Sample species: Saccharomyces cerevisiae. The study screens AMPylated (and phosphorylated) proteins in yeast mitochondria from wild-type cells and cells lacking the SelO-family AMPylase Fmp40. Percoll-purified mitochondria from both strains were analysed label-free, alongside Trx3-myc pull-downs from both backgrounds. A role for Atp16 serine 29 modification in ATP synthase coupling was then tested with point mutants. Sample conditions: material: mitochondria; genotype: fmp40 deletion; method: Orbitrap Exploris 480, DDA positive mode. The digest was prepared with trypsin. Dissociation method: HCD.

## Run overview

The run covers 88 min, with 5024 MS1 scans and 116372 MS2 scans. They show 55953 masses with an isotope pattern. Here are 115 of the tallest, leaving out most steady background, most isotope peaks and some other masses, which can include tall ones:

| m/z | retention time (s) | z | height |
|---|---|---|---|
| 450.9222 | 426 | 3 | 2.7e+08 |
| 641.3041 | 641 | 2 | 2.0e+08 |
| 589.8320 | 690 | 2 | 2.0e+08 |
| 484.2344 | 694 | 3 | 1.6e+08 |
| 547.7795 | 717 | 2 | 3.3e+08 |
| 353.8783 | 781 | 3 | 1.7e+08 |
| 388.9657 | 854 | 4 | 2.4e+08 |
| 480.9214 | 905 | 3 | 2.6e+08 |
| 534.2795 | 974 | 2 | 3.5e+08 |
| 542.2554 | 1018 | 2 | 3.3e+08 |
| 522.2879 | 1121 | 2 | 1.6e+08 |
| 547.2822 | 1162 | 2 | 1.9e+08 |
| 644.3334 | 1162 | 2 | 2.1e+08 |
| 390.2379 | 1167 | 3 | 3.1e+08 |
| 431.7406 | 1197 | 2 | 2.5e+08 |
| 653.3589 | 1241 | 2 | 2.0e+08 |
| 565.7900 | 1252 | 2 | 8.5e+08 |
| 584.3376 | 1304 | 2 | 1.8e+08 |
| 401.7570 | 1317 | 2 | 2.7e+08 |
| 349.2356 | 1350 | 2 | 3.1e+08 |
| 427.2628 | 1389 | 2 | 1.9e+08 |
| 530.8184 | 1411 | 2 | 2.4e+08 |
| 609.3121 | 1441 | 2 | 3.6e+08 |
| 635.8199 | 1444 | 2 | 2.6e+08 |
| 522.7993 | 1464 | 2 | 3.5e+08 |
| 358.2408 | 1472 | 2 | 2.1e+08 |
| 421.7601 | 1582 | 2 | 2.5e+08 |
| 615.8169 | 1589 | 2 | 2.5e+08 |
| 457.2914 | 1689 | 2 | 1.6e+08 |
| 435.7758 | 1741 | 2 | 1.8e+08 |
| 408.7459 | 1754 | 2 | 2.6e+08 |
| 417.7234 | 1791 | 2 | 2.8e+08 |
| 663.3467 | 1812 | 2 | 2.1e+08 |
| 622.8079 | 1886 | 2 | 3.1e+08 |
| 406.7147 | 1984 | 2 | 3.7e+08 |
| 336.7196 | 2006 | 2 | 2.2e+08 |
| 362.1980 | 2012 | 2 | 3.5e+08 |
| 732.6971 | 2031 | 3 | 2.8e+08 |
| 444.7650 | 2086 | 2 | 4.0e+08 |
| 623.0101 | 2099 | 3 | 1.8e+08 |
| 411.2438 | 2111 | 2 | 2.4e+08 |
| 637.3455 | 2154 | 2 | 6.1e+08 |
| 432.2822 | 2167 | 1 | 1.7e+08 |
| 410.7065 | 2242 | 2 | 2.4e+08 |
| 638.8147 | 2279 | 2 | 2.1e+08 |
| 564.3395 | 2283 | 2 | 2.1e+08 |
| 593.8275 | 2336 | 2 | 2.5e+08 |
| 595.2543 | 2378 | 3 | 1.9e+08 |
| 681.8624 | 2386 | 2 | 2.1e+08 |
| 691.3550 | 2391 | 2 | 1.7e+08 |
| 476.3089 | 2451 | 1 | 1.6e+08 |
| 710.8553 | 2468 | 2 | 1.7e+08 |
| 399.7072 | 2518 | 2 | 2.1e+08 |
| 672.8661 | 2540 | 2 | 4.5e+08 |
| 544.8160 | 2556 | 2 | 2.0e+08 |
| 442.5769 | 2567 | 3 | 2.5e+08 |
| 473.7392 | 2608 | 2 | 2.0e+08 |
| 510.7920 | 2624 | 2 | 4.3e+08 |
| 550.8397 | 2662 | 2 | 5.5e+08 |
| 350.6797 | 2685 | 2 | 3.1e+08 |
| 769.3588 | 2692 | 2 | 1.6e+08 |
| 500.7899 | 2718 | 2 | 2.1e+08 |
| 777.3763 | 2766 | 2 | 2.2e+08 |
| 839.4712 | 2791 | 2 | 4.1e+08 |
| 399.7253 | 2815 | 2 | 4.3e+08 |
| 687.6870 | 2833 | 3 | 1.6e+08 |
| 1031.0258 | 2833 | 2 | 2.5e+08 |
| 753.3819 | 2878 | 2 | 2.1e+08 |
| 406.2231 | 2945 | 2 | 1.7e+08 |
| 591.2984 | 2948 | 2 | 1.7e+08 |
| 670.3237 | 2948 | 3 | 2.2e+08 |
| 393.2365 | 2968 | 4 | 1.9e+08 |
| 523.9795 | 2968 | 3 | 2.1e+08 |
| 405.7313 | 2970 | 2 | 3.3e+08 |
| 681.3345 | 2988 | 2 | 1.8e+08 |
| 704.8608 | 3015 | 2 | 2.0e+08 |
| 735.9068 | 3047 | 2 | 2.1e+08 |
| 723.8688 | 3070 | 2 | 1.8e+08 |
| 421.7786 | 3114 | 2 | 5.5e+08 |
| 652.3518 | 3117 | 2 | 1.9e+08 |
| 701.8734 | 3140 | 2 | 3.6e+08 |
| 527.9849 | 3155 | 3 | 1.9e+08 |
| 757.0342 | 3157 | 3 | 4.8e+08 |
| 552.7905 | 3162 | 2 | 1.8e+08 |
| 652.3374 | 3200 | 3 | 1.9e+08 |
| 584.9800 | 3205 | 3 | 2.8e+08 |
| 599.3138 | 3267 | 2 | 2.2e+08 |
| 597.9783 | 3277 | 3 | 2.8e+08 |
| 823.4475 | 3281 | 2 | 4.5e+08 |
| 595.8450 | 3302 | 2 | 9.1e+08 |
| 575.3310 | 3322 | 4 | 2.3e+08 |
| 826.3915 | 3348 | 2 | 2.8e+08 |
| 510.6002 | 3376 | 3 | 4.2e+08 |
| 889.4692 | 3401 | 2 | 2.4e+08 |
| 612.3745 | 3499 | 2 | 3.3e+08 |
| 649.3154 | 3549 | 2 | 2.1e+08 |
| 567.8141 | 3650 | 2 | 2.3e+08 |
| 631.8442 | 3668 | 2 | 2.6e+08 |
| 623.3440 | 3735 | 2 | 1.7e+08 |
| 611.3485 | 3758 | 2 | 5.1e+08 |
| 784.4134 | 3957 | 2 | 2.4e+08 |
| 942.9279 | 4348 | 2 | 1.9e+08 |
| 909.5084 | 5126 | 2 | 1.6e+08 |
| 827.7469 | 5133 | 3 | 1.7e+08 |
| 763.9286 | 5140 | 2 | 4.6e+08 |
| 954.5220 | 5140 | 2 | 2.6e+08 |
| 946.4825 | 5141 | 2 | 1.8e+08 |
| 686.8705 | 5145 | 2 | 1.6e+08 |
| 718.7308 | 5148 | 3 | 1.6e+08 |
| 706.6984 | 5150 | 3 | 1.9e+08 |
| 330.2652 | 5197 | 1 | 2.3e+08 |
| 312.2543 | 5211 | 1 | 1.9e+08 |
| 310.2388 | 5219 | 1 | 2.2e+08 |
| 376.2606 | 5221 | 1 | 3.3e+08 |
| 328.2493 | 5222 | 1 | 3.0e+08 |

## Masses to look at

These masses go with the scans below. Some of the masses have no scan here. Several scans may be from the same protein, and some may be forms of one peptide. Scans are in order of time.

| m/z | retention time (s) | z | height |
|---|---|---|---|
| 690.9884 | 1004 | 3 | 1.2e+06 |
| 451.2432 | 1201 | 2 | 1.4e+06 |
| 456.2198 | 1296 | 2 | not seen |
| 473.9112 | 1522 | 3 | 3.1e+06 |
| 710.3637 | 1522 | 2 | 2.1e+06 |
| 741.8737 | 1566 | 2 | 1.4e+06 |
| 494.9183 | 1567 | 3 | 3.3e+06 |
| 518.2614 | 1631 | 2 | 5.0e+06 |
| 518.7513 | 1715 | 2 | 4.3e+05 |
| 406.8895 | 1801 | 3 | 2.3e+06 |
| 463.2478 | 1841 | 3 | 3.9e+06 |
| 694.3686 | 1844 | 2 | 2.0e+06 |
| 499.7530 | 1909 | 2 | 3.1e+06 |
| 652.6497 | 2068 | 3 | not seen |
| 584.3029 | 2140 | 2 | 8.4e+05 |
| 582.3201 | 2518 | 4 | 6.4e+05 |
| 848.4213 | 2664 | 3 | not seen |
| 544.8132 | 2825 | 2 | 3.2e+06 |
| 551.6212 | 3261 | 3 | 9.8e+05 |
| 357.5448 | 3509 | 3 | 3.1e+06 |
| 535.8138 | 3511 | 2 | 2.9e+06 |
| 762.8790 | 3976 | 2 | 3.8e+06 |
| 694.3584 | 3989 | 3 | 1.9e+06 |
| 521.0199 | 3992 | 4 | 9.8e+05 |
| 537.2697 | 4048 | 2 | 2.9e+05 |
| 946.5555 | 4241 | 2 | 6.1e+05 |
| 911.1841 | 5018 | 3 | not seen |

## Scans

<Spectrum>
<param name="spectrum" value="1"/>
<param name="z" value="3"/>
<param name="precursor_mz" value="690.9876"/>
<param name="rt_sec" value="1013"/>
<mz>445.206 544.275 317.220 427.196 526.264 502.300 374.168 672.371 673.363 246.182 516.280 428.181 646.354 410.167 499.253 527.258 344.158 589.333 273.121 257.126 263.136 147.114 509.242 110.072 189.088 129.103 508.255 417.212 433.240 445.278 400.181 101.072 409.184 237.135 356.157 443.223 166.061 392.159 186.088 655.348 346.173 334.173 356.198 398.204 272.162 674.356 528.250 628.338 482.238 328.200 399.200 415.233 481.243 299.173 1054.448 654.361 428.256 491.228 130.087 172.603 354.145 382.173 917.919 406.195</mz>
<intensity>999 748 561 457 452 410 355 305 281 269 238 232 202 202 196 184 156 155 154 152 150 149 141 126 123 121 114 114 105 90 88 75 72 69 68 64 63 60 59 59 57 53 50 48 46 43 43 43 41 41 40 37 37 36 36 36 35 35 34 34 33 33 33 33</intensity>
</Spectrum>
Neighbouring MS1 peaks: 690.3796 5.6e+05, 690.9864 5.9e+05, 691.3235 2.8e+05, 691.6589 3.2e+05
Peak annotations: no assignments
Putative peptide: no reliable match

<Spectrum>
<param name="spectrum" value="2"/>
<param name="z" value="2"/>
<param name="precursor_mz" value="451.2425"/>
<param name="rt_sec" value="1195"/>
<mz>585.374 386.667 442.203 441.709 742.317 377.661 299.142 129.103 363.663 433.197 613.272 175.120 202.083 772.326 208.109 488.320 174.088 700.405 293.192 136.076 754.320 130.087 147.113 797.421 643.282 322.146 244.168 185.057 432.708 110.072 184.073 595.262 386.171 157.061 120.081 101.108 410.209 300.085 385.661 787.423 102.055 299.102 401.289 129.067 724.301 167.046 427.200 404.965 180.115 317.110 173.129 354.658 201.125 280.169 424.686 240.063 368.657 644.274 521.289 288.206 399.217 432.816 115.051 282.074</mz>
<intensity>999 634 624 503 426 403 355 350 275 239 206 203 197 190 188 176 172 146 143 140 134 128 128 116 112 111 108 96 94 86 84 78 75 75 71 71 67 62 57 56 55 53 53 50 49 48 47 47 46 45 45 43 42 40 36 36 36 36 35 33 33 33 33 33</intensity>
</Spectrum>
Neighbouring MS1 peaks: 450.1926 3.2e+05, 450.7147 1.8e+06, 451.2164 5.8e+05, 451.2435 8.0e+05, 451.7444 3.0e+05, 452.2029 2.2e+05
Peak annotations:
174.088 → a2
175.120 → y1
184.073 → b2-18
185.057 → b2-17
202.083 → b2
288.206 → y2
293.192 → y5^2
299.102 → b3-18
300.085 → b3-17
317.110 → b3
401.289 → y3
488.320 → y4
585.374 → y5
700.405 → y6
Putative peptide: NSDPSILR, probability 0.99
From: DNA-directed RNA polymerase, mitochondrial (RPO41, P13433)

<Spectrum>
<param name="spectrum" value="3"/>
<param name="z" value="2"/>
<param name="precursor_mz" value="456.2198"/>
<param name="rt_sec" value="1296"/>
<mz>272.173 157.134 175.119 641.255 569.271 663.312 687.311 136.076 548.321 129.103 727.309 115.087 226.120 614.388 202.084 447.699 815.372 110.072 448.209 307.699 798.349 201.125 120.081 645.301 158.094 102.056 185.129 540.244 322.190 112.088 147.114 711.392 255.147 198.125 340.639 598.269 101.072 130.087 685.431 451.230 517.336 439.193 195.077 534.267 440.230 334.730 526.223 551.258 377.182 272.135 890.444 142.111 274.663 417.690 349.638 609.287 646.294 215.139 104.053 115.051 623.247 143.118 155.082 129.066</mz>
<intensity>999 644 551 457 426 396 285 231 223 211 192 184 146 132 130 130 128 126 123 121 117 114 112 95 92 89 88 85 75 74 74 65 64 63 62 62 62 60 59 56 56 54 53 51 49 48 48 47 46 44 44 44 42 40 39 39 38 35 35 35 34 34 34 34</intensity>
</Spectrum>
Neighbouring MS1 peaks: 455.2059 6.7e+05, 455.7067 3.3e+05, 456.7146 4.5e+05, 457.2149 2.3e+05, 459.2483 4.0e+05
Peak annotations:
102.056 → imm(E)
104.053 → imm(M)
112.088 → imm(R-17)
120.081 → imm(F)
157.134 → a2
158.094 → y1-17
175.119 → y1
185.129 → b2
322.190 → y2
451.230 → y3
534.267 → y4-64
598.269 → y4
663.312 → y5-64
727.309 → y5
Putative peptide: AIEM[Oxidation]EFR, probability 0.98
From: DNA-directed RNA polymerase, mitochondrial (RPO41, P13433)

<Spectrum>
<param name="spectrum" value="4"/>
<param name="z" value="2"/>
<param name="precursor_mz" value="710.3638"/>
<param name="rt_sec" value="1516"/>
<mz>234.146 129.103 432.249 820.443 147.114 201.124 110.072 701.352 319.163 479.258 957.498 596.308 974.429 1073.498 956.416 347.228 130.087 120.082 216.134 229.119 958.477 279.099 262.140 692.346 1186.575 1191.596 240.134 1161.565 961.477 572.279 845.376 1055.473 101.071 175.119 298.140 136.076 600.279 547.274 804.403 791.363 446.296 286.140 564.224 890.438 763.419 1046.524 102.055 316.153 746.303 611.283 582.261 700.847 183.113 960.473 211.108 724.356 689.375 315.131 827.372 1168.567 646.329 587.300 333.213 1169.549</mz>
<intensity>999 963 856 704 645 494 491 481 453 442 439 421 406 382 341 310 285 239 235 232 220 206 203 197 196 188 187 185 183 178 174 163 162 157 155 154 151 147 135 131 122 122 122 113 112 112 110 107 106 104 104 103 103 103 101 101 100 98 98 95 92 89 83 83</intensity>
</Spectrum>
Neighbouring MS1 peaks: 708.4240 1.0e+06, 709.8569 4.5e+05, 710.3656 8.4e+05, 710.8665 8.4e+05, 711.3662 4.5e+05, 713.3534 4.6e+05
Peak annotations:
102.055 → a1
110.072 → imm(H)
120.082 → imm(F)
129.103 → y1-18
130.087 → y1-17
147.114 → y1
201.124 → a2
211.108 → b2-18
216.134 → y2-18
229.119 → b2
234.146 → y2
298.140 → b3-18
316.153 → b3
347.228 → y3
446.296 → y4
479.258 → y9^2
582.261 → b5-18
587.300 → y11-18^2
596.308 → y11^2
600.279 → b5
701.352 → parent-18^2
763.419 → y7
820.443 → y8
827.372 → b8-18
845.376 → b8
956.416 → b9-18
957.498 → y9
974.429 → b9
1055.473 → b10-18
1073.498 → b10
1168.567 → b11-18
1186.575 → b11
1191.596 → y11
Putative peptide: EVSFHGSTEVLSK, probability 0.99
From: DNA-directed RNA polymerase, mitochondrial (RPO41, P13433)

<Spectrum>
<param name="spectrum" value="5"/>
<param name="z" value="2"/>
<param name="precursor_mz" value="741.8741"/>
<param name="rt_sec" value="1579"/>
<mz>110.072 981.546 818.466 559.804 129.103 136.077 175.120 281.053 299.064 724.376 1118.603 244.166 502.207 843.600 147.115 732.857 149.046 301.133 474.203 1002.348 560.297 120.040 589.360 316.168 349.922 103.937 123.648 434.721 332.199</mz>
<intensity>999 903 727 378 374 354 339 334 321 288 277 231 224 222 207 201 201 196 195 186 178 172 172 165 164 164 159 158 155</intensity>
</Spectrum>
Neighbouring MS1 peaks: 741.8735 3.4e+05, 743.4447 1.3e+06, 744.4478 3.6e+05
Peak annotations:
110.072 → imm(H)
136.077 → imm(Y)
175.120 → y1
301.133 → YH internal
502.207 → b5
559.804 → y9^2
981.546 → y8
1118.603 → y9
Putative peptide: SGGYHYTQSTLLR, probability 0.90
From: DNA-directed RNA polymerase, mitochondrial (RPO41, P13433)

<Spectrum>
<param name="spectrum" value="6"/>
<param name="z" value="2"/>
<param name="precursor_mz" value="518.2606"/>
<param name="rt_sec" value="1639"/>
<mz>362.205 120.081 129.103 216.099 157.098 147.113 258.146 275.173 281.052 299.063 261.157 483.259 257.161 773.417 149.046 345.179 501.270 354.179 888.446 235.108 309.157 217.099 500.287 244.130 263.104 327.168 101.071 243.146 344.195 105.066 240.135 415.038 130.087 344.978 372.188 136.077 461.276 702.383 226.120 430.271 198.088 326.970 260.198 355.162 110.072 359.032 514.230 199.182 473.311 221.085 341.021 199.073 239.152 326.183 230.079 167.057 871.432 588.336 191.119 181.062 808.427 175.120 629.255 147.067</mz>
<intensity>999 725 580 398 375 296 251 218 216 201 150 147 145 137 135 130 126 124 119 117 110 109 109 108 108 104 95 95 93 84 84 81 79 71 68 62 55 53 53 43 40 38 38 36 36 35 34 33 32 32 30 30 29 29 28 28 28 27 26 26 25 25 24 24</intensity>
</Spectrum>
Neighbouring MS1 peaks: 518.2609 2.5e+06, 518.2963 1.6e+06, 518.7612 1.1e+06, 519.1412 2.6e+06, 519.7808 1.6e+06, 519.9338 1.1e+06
Peak annotations:
120.081 → imm(F)
129.103 → y1-18
130.087 → y1-17
147.113 → y1
235.108 → a2
260.198 → y2
263.104 → b2
473.311 → y4
588.336 → y5
702.383 → y6
773.417 → y7
888.446 → y8
Putative peptide: FDANDNVLK, probability 0.99
From: DNA-directed RNA polymerase, mitochondrial (RPO41, P13433)

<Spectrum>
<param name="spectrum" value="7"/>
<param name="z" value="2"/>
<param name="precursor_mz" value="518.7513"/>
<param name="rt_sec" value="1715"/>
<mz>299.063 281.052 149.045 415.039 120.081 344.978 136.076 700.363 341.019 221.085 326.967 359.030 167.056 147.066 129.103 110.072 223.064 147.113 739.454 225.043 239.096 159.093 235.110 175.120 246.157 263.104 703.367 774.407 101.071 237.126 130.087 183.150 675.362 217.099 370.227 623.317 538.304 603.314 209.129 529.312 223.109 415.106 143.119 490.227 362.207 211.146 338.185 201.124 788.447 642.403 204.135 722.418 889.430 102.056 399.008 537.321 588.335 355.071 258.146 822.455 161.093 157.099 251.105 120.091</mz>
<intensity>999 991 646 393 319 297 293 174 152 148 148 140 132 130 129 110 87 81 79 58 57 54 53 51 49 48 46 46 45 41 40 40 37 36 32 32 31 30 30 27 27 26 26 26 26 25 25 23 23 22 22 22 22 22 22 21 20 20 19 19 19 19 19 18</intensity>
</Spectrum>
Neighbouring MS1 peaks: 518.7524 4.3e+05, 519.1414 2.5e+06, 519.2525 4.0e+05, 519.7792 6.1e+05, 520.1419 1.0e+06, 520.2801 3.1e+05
Compared with scan 6, this peptide measures about 0.98 Da heavier. Recurring here: scan 6's b2, y1 and y5. Moved by the same mass: scan 6's y6 to 703.367, y7 to 774.407, y8 to 889.430.
Peak annotations:
120.081 → imm(F)
129.103 → y1-18
130.087 → y1-17
147.113 → y1
235.110 → a2
263.104 → b2
588.335 → y5
703.367 → y6
774.407 → y7
889.430 → y8
Putative peptide: FDAN[Deamidated]DNVLK, probability 0.75; alternatively FDANDN[Deamidated]VLK, probability 0.05
From: DNA-directed RNA polymerase, mitochondrial (RPO41, P13433), if the peptide is right

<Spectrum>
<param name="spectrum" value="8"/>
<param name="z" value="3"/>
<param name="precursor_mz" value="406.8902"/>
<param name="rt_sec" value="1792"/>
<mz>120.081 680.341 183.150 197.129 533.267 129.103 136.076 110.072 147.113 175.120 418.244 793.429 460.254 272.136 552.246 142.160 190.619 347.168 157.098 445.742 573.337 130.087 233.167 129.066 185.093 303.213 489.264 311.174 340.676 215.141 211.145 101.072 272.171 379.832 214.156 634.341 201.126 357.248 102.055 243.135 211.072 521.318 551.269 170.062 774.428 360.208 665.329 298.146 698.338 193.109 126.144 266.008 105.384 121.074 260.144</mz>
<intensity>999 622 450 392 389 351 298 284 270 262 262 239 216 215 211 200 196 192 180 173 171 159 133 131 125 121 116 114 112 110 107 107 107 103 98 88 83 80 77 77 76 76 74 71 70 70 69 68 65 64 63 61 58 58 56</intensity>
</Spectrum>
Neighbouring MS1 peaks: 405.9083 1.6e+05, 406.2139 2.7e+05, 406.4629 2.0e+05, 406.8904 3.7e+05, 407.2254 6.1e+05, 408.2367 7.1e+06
Peak annotations:
101.072 → a1
120.081 → imm(F)
129.103 → y1-18
130.087 → y1-17
147.113 → y1
157.098 → SP-28 internal
183.150 → PI-28 internal
185.093 → SP internal
201.126 → LS internal
211.145 → PI internal
214.156 → a2
272.136 → DR internal
303.213 → y2
311.174 → b3-18
340.676 → y5^2
418.244 → y3
445.742 → y7^2
489.264 → y8^2
521.318 → b5-18
533.267 → y4
680.341 → y5
793.429 → y6
Putative peptide: QLSPIFDDRK, probability 0.99
From: DNA-directed RNA polymerase, mitochondrial (RPO41, P13433)

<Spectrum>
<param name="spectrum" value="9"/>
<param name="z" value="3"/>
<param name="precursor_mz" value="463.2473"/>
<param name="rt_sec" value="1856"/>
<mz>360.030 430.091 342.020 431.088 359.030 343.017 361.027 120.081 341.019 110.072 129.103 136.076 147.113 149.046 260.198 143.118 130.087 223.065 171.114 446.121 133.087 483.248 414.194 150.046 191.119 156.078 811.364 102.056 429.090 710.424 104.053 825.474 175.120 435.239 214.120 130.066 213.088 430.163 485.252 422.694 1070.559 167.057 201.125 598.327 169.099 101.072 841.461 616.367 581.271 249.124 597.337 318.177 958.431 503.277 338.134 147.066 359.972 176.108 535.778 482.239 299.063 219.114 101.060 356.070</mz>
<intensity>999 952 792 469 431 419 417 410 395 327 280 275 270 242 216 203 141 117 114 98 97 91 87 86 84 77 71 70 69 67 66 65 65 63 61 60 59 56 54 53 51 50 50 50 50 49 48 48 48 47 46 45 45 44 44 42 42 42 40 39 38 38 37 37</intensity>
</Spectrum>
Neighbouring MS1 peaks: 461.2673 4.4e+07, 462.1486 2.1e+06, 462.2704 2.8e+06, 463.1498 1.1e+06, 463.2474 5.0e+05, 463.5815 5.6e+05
Peak annotations:
101.072 → imm(Q)
102.056 → imm(E)
110.072 → imm(H)
120.081 → imm(F)
129.103 → y1-18
130.087 → y1-17
143.118 → a2
147.113 → y1
171.114 → b2
260.198 → y2
318.177 → b3
485.252 → y8^2
503.277 → y4
535.778 → y9^2
616.367 → y5
1070.559 → y9
Putative peptide: VAFTESHLQDIK, probability 0.99
From: DNA-directed RNA polymerase, mitochondrial (RPO41, P13433)

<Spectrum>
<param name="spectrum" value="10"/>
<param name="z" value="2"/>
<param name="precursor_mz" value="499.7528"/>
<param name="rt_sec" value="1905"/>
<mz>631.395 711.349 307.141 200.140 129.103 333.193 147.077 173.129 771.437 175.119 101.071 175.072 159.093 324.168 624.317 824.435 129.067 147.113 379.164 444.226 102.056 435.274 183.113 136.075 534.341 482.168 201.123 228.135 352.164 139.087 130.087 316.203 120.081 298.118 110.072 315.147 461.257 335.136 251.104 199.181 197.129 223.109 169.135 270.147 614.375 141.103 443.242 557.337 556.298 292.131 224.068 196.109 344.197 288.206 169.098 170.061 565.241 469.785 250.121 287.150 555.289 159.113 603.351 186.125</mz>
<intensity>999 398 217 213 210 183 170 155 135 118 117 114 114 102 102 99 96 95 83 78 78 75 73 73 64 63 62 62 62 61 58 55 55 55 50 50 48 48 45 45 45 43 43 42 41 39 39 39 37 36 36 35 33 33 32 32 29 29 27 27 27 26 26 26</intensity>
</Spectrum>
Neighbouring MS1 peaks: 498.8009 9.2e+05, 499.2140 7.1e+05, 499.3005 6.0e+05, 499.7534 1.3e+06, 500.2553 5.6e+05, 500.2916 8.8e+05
Peak annotations:
101.071 → imm(Q)
129.103 → y1-18
130.087 → y1-17
136.075 → imm(Y)
147.077 → a2
147.113 → y1
159.093 → imm(W)
175.072 → b2
270.147 → b3-18
333.193 → y2
379.164 → SYQ internal
443.242 → y3-18
444.226 → y3-17
461.257 → y3
565.241 → SYQW internal
624.317 → y4
711.349 → y5
824.435 → y6
Putative peptide: SSISYQWK, probability 0.99
From: DNA-directed RNA polymerase, mitochondrial (RPO41, P13433)

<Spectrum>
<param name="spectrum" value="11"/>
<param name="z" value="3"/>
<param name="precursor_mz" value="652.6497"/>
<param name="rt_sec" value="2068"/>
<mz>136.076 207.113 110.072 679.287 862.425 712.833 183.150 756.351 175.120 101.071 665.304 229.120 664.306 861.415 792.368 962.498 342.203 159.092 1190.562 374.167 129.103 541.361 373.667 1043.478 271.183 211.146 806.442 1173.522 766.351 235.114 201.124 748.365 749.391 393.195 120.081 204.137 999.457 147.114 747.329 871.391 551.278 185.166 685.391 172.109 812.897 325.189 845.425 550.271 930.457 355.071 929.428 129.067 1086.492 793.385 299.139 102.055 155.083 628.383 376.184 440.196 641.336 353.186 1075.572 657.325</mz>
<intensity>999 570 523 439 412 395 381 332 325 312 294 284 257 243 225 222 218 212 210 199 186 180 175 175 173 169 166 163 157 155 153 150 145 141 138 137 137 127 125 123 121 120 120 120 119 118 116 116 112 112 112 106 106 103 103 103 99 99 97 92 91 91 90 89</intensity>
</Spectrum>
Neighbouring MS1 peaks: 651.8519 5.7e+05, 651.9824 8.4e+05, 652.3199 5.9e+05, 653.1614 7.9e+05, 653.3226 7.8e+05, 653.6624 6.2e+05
Peak annotations:
110.072 → imm(H)
120.081 → imm(F)
136.076 → imm(Y)
175.120 → y1
183.150 → PL-28 internal
201.124 → LS internal
207.113 → a2
211.146 → PL internal
393.195 → y3
664.306 → y11^2
679.287 → y6
712.833 → y12^2
756.351 → y13^2
792.368 → y7
812.897 → y14^2
861.415 → y15^2
929.428 → y8
1043.478 → y9
1173.522 → y10-17
Putative peptide: AYPLSPHFNHLGNDMSR, probability 0.99
From: DNA-directed RNA polymerase, mitochondrial (RPO41, P13433)

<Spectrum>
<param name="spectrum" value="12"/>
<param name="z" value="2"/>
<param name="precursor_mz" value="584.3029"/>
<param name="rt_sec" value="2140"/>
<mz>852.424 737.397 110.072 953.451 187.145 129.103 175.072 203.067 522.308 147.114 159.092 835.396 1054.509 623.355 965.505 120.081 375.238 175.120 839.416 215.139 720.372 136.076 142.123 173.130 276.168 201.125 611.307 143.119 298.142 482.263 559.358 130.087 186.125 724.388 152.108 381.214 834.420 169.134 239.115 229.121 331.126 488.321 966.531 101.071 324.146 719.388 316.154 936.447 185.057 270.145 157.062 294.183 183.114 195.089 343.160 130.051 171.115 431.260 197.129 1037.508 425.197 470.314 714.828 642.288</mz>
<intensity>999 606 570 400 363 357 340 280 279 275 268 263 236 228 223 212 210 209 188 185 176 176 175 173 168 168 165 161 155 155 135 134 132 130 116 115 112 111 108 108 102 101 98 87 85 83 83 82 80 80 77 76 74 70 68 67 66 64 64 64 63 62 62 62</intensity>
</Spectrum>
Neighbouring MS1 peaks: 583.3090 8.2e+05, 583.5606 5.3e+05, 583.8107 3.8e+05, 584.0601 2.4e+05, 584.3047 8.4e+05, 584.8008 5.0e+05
Peak annotations:
120.081 → imm(F)
129.103 → y1-18
130.087 → y1-17
147.114 → y1
187.145 → a2
197.129 → b2-18
215.139 → b2
294.183 → y2
331.126 → TND internal
343.160 → NDL internal
381.214 → y3
482.263 → y4
611.307 → y5
724.388 → y6
839.416 → y7
936.447 → y8-17
953.451 → y8
1054.509 → y9
Putative peptide: LTNDLETSFK, probability 0.99
From: DNA-directed RNA polymerase, mitochondrial (RPO41, P13433)

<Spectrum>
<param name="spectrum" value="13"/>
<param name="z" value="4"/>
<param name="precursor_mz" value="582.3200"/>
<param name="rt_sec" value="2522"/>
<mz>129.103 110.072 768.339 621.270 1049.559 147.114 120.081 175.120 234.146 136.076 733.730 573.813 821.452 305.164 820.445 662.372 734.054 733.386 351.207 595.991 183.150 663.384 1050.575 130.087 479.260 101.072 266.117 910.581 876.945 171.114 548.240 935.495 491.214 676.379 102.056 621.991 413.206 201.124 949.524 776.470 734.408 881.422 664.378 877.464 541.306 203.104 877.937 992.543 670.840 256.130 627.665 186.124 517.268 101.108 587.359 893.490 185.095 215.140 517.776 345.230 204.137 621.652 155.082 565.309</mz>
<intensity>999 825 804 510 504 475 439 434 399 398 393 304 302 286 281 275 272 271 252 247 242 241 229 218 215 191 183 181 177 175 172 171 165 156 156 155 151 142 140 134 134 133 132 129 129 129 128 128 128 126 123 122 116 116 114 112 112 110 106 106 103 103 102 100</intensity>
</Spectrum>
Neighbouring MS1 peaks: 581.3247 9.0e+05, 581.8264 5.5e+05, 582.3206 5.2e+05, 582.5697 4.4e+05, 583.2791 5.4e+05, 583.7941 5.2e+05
Against scan 4, this peptide measures about 906.54 Da heavier. Recurring here: that scan's y1, y2, y8 and y9^2.
Peak annotations:
101.108 → a1
102.056 → imm(E)
110.072 → imm(H)
120.081 → imm(F)
129.103 → y1-18
130.087 → y1-17
147.114 → y1
215.140 → y4-17^2
234.146 → y2
413.206 → PSLD internal
479.260 → y9^2
541.306 → b5
595.991 → y16^3
627.665 → b17^3
676.379 → y6
733.386 → y20^3
734.408 → b7-17
820.445 → y8
893.490 → y16^2
Putative peptide: KPSLDPLREVSFHGSTEVLSK, probability 0.90
From: DNA-directed RNA polymerase, mitochondrial (RPO41, P13433)

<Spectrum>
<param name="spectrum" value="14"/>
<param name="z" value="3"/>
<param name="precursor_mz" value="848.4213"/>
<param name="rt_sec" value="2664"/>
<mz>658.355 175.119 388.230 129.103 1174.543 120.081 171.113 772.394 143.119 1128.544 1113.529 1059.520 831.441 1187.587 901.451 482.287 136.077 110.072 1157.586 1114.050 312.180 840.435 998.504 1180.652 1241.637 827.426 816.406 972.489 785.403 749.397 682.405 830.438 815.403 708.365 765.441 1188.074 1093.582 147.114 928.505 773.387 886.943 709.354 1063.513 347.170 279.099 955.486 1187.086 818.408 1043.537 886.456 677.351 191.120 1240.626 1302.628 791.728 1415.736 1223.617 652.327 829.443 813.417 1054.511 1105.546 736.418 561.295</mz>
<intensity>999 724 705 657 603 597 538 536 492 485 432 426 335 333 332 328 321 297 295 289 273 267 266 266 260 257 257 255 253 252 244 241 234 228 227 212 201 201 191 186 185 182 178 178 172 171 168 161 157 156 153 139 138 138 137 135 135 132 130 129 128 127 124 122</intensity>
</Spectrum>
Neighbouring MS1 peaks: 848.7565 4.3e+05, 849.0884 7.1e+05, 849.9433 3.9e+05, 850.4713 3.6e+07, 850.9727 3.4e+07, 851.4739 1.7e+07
Relative to scan 9, this peptide measures about 1155.52 Da heavier. Shared peaks include scan 9's b2. Moved by the same mass, divided by the ion's charge: scan 9's y1 to 1302.628 (y12 here), y2 to 1415.736 (y13 here), y9^2 to 1113.529 (y20^2 here).
Peak annotations:
110.072 → imm(H)
120.081 → imm(F)
143.119 → a2
171.113 → b2
175.119 → y1
347.170 → y3
561.295 → y5
658.355 → y6
708.365 → y13^2
772.394 → y7
815.403 → y22^3
886.456 → y16^2
901.451 → y8
972.489 → y9
998.504 → y18^2
1054.511 → y19-17^2
1059.520 → y10
1113.529 → y20^2
1128.544 → b10
1174.543 → y11
1187.086 → y21^2
1187.587 → y21^2 isotope
1223.617 → b11-18
1241.637 → b11
1302.628 → y12
1415.736 → y13
Putative peptide: VAFTESHLQDIKDSAENPLTGDR, probability 0.99
From: DNA-directed RNA polymerase, mitochondrial (RPO41, P13433)

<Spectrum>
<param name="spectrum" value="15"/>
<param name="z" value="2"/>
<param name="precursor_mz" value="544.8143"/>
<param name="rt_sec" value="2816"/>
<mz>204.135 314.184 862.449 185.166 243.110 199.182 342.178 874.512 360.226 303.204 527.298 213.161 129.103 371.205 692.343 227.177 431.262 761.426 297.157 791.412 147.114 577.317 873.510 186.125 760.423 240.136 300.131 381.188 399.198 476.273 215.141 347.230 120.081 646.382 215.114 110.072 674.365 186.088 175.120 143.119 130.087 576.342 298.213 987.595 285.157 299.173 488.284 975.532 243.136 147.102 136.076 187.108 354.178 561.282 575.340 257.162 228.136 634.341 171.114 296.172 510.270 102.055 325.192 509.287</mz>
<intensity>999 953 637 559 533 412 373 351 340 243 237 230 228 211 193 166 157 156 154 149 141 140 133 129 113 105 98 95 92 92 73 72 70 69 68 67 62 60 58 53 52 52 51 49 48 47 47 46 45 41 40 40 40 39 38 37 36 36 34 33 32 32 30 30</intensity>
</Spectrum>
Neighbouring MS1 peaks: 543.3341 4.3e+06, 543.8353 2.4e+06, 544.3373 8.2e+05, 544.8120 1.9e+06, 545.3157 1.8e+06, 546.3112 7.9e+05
Peak annotations:
175.120 → y1
199.182 → a2
227.177 → b2
298.213 → b3
476.273 → y4
577.317 → y5
692.343 → y6
791.412 → y7
862.449 → y8
975.532 → y9
Putative peptide: LIAVDTIGMR, probability 0.99
From: DNA-directed RNA polymerase, mitochondrial (RPO41, P13433)

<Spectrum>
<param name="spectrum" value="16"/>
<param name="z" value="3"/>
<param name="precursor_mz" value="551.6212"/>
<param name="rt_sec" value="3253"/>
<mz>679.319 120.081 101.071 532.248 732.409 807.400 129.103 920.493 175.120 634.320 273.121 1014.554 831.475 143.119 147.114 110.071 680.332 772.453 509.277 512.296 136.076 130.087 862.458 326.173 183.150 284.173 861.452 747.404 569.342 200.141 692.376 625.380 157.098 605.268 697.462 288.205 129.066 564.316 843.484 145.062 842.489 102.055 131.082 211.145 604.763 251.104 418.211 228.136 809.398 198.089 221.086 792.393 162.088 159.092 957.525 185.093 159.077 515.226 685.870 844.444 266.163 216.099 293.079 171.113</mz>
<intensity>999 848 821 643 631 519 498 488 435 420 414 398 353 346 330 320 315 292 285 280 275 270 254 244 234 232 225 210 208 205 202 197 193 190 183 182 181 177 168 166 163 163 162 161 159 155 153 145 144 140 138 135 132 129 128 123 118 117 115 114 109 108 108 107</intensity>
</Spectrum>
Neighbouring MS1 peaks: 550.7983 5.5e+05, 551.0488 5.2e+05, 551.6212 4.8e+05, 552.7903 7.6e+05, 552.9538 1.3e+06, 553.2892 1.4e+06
Peak annotations:
101.071 → imm(Q)
102.055 → imm(E)
120.081 → imm(F)
175.120 → y1
200.141 → b2
273.121 → y2-17
418.211 → y3
515.226 → y4-17
532.248 → y4
634.320 → b6
679.319 → y5
747.404 → b7
792.393 → y6
861.452 → b8
Putative peptide: KAFESALNIFNQDR, probability 0.99
From: DNA-directed RNA polymerase, mitochondrial (RPO41, P13433)

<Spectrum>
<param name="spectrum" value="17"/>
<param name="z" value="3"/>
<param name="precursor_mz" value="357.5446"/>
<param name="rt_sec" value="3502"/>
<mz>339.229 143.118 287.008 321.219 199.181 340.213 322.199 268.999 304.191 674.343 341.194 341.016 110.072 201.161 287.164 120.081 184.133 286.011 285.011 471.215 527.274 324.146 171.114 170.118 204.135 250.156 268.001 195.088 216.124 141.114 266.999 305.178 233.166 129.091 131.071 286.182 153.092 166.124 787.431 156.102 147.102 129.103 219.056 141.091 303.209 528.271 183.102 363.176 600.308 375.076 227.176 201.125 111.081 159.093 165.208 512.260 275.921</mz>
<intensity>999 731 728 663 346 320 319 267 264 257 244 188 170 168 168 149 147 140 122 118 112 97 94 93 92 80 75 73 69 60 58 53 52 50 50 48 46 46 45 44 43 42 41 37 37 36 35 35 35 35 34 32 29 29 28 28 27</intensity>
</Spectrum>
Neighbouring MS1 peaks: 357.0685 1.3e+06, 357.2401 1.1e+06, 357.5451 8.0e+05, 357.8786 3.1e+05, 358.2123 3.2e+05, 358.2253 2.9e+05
Peak annotations:
110.072 → imm(H)
120.081 → imm(F)
129.103 → y1-18
143.118 → a2
159.093 → imm(W)
171.114 → b2
204.135 → y2
341.194 → y3
471.215 → FWH internal
527.274 → y4
674.343 → y5
787.431 → y6
Putative peptide: GLLIFWHGK, probability 0.99
From: DNA-directed RNA polymerase, mitochondrial (RPO41, P13433)

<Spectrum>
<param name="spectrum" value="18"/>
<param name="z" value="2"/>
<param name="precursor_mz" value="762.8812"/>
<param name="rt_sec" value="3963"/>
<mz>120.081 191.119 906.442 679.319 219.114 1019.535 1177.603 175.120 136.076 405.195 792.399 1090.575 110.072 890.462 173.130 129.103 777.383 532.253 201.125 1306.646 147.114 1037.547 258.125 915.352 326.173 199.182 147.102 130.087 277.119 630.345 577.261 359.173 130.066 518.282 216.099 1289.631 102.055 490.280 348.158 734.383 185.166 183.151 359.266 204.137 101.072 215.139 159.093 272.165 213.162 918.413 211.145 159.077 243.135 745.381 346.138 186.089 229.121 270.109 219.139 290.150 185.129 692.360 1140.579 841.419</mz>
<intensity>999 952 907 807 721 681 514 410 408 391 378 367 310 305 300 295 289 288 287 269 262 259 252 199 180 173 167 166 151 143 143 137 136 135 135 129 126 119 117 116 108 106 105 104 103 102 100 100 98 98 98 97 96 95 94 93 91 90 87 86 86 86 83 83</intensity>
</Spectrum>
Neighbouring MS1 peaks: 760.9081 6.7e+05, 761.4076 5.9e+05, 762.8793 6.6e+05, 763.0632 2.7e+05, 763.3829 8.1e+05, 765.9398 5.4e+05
Compared with scan 16, this peptide measures about 128.09 Da lighter. Shared peaks include scan 16's y1, y4, y5 and y6.
Peak annotations:
101.072 → imm(Q)
102.055 → imm(E)
120.081 → imm(F)
159.077 → SA internal
175.120 → y1
185.129 → AL internal
191.119 → a2
219.114 → b2
272.165 → SAL internal
277.119 → FE internal
290.150 → y2
348.158 → b3
532.253 → y4
679.319 → y5
792.399 → y6
906.442 → y7
1019.535 → y8
1090.575 → y9
1177.603 → y10
1289.631 → y11-17
1306.646 → y11
Putative peptide: AFESALNIFNQDR, probability 0.99
From: DNA-directed RNA polymerase, mitochondrial (RPO41, P13433)

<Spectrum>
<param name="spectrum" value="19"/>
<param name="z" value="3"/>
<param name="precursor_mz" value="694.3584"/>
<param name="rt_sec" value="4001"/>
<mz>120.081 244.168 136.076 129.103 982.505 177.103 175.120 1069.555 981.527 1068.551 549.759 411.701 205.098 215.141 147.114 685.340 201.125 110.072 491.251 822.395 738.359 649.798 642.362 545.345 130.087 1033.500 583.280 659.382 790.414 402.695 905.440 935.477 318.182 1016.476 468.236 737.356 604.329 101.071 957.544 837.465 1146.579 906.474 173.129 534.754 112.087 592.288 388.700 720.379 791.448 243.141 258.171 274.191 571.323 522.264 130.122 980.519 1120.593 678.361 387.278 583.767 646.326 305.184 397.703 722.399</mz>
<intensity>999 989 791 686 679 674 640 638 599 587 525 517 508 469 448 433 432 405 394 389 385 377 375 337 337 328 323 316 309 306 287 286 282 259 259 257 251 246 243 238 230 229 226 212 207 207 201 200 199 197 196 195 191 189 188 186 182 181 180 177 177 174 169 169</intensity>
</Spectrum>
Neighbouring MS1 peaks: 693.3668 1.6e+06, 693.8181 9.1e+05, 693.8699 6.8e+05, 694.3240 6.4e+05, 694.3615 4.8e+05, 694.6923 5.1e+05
Peak annotations:
101.071 → imm(Q)
110.072 → imm(H)
120.081 → imm(F)
129.103 → y1-18
130.087 → y1-17
147.114 → y1
201.125 → y2-17
215.141 → a2
305.184 → y3
402.695 → b7-18^2
411.701 → b7^2
491.251 → y5
604.329 → y6
646.326 → b11^2
685.340 → b6
790.414 → y7
822.395 → b7
905.440 → y8
935.477 → b8
1016.476 → y9-17
1033.500 → y9
1146.579 → y10
Putative peptide: ELFHSAHLIQDWLGESAK, probability 0.99
From: DNA-directed RNA polymerase, mitochondrial (RPO41, P13433)

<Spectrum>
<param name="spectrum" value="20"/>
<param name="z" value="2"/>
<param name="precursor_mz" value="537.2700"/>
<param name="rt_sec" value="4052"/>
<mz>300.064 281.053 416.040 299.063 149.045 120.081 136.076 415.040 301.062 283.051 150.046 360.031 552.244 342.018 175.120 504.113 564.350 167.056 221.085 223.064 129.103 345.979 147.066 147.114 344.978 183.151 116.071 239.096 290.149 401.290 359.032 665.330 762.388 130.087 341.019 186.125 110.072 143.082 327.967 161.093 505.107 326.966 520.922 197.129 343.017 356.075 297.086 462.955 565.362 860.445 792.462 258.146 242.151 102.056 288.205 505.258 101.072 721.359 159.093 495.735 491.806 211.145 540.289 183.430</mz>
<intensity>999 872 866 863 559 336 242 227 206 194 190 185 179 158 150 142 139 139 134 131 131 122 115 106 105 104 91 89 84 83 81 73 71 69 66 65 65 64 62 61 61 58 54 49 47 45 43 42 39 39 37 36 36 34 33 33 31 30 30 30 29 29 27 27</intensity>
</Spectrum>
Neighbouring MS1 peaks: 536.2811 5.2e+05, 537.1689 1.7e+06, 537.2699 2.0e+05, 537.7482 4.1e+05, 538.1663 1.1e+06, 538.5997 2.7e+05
Peak annotations:
101.072 → imm(Q)
120.081 → imm(F)
175.120 → y1
197.129 → a2
290.149 → y2
552.244 → y4
665.330 → y5
762.388 → y6
Putative peptide: [Gln->pyro-Glu]-QLSPIFDDR, probability 0.90
From: DNA-directed RNA polymerase, mitochondrial (RPO41, P13433)

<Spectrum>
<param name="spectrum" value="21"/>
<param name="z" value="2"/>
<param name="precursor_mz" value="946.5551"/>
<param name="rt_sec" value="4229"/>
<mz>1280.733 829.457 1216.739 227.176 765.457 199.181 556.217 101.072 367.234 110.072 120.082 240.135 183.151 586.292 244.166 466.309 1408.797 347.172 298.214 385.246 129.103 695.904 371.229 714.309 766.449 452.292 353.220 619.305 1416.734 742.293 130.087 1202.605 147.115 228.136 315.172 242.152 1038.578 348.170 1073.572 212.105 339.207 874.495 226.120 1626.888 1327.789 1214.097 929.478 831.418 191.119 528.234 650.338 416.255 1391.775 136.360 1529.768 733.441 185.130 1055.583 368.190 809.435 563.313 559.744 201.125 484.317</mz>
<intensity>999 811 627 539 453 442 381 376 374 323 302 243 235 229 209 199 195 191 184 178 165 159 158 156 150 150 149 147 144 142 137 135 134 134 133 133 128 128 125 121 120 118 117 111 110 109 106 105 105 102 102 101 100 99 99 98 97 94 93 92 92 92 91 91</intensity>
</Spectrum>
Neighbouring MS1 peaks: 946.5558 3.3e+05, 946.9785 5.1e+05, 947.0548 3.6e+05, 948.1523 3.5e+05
Peak annotations:
101.072 → imm(Q)
129.103 → y1-18
130.087 → y1-17
147.115 → y1
199.181 → a2
227.176 → b2
244.166 → y2
298.214 → b3
339.207 → PQL internal
367.234 → b4-18
371.229 → IASV internal
385.246 → b4
452.292 → PQLL internal
466.309 → b5-18
484.317 → b5
586.292 → PM[Oxidation]LVE internal
695.904 → y12-18^2
765.457 → y7-64
829.457 → y7
1038.578 → y9-17
1216.739 → y11-64
1280.733 → y11
1391.775 → y12-17
1408.797 → y12
Putative peptide: LIASVQPQLLPM[Oxidation]LVEPK, probability 0.99
From: DNA-directed RNA polymerase, mitochondrial (RPO41, P13433)

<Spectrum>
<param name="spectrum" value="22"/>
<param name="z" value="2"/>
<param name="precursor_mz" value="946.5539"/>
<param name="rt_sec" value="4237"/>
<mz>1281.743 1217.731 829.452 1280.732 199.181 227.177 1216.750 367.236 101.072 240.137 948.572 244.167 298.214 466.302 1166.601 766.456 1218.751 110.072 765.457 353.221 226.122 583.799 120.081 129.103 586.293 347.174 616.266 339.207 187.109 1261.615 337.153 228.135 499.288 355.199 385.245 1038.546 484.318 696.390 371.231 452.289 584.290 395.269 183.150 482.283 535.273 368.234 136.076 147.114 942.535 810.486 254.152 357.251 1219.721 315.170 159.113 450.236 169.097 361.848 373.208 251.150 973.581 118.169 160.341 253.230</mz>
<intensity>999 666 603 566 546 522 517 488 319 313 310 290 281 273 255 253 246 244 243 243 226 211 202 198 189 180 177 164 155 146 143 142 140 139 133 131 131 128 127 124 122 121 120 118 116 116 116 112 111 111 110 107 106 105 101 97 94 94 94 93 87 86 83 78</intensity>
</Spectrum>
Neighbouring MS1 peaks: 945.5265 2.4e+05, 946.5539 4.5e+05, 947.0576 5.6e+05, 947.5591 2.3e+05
The same precursor as scan 21 and at about the same time. Recurring here: that scan's b2, b3, b4, b5, y1, y2, y7 and y11.
Peak annotations:
101.072 → imm(Q)
129.103 → y1-18
147.114 → y1
199.181 → a2
227.177 → b2
244.167 → y2
298.214 → b3
315.170 → SVQ internal
339.207 → PQL internal
355.199 → y3-18
357.251 → a4
367.236 → b4-18
371.231 → IASV internal
373.208 → y3
385.245 → b4
452.289 → PQLL internal
466.302 → b5-18
484.318 → b5
586.293 → PM[Oxidation]LVE internal
696.390 → y12-17^2
765.457 → y7-64
829.452 → y7
942.535 → y8
1280.732 → y11
Putative peptide: LIASVQPQLLPM[Oxidation]LVEPK, probability 0.99
From: DNA-directed RNA polymerase, mitochondrial (RPO41, P13433)

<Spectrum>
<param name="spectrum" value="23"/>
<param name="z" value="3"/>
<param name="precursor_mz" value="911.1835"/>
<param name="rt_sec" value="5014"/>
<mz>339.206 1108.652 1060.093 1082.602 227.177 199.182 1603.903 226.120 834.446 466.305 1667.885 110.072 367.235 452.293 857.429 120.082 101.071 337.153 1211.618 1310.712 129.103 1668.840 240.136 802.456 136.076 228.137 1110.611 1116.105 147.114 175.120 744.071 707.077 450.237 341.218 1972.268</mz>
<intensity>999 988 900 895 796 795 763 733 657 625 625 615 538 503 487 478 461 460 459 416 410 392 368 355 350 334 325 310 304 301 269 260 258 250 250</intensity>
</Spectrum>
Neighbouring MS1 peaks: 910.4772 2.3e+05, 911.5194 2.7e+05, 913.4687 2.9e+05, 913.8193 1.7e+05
Peak annotations:
101.071 → imm(Q)
175.120 → y1
199.182 → a2
226.120 → QP internal
227.177 → b2
228.137 → VQ internal
339.206 → PQL internal
367.235 → b4-18
452.293 → PQLL internal
466.305 → b5-18
834.446 → y13^2
1060.093 → y17^2
1082.602 → y8
1310.712 → y10
1667.885 → y13
Putative peptide: LIASVQPQLLPM[Oxidation]LVEPKPWVNWR with an M+1 precursor, probability 0.90
From: DNA-directed RNA polymerase, mitochondrial (RPO41, P13433)

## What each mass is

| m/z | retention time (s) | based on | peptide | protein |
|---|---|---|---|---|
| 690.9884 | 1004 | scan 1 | unassigned | - |
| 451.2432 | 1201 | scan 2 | NSDPSILR | RPO41 |
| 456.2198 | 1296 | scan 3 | AIEM[Oxidation]EFR | RPO41 |
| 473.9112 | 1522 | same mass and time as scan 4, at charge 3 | EVSFHGSTEVLSK | RPO41 |
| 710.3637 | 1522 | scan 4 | EVSFHGSTEVLSK | RPO41 |
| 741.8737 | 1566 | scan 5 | SGGYHYTQSTLLR | RPO41 |
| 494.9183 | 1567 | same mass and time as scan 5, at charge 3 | SGGYHYTQSTLLR | RPO41 |
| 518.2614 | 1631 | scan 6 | FDANDNVLK | RPO41 |
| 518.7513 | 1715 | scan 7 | FDAN[Deamidated]DNVLK (uncertain) | RPO41, if the peptide is right |
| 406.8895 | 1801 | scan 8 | QLSPIFDDRK | RPO41 |
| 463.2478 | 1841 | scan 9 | VAFTESHLQDIK | RPO41 |
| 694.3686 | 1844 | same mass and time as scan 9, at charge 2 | VAFTESHLQDIK | RPO41 |
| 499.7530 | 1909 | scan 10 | SSISYQWK | RPO41 |
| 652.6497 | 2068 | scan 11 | AYPLSPHFNHLGNDMSR | RPO41 |
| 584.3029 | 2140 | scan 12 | LTNDLETSFK | RPO41 |
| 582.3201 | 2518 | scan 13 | KPSLDPLREVSFHGSTEVLSK | RPO41 |
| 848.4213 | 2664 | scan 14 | VAFTESHLQDIKDSAENPLTGDR | RPO41 |
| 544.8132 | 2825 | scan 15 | LIAVDTIGMR | RPO41 |
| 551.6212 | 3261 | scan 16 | KAFESALNIFNQDR | RPO41 |
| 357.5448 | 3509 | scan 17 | GLLIFWHGK | RPO41 |
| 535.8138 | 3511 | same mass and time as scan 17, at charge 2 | GLLIFWHGK | RPO41 |
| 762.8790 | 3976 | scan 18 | AFESALNIFNQDR | RPO41 |
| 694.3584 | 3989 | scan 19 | ELFHSAHLIQDWLGESAK | RPO41 |
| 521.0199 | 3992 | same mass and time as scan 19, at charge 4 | ELFHSAHLIQDWLGESAK | RPO41 |
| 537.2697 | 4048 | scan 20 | [Gln->pyro-Glu]-QLSPIFDDR | RPO41 |
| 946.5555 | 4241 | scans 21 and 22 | LIASVQPQLLPM[Oxidation]LVEPK | RPO41 |
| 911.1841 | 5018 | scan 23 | LIASVQPQLLPM[Oxidation]LVEPKPWVNWR with an M+1 precursor | RPO41 |

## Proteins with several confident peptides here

- Scans 2, 3, 4, 5, 6, 8, 9, 10, 11, 12, 13, 14, 15, 16, 17, 18, 19, 20, 21, 22 and 23: 20 peptides of DNA-directed RNA polymerase, mitochondrial (RPO41, P13433). These scans cover residues 77-84, 174-183, 307-327, 332-341, 365-373, 402-415, 541-547, 664-699, 773-780, 830-855, 884-906, 1036-1045 and 1064-1081 of its 1351 residues. Scan 7 may belong here too.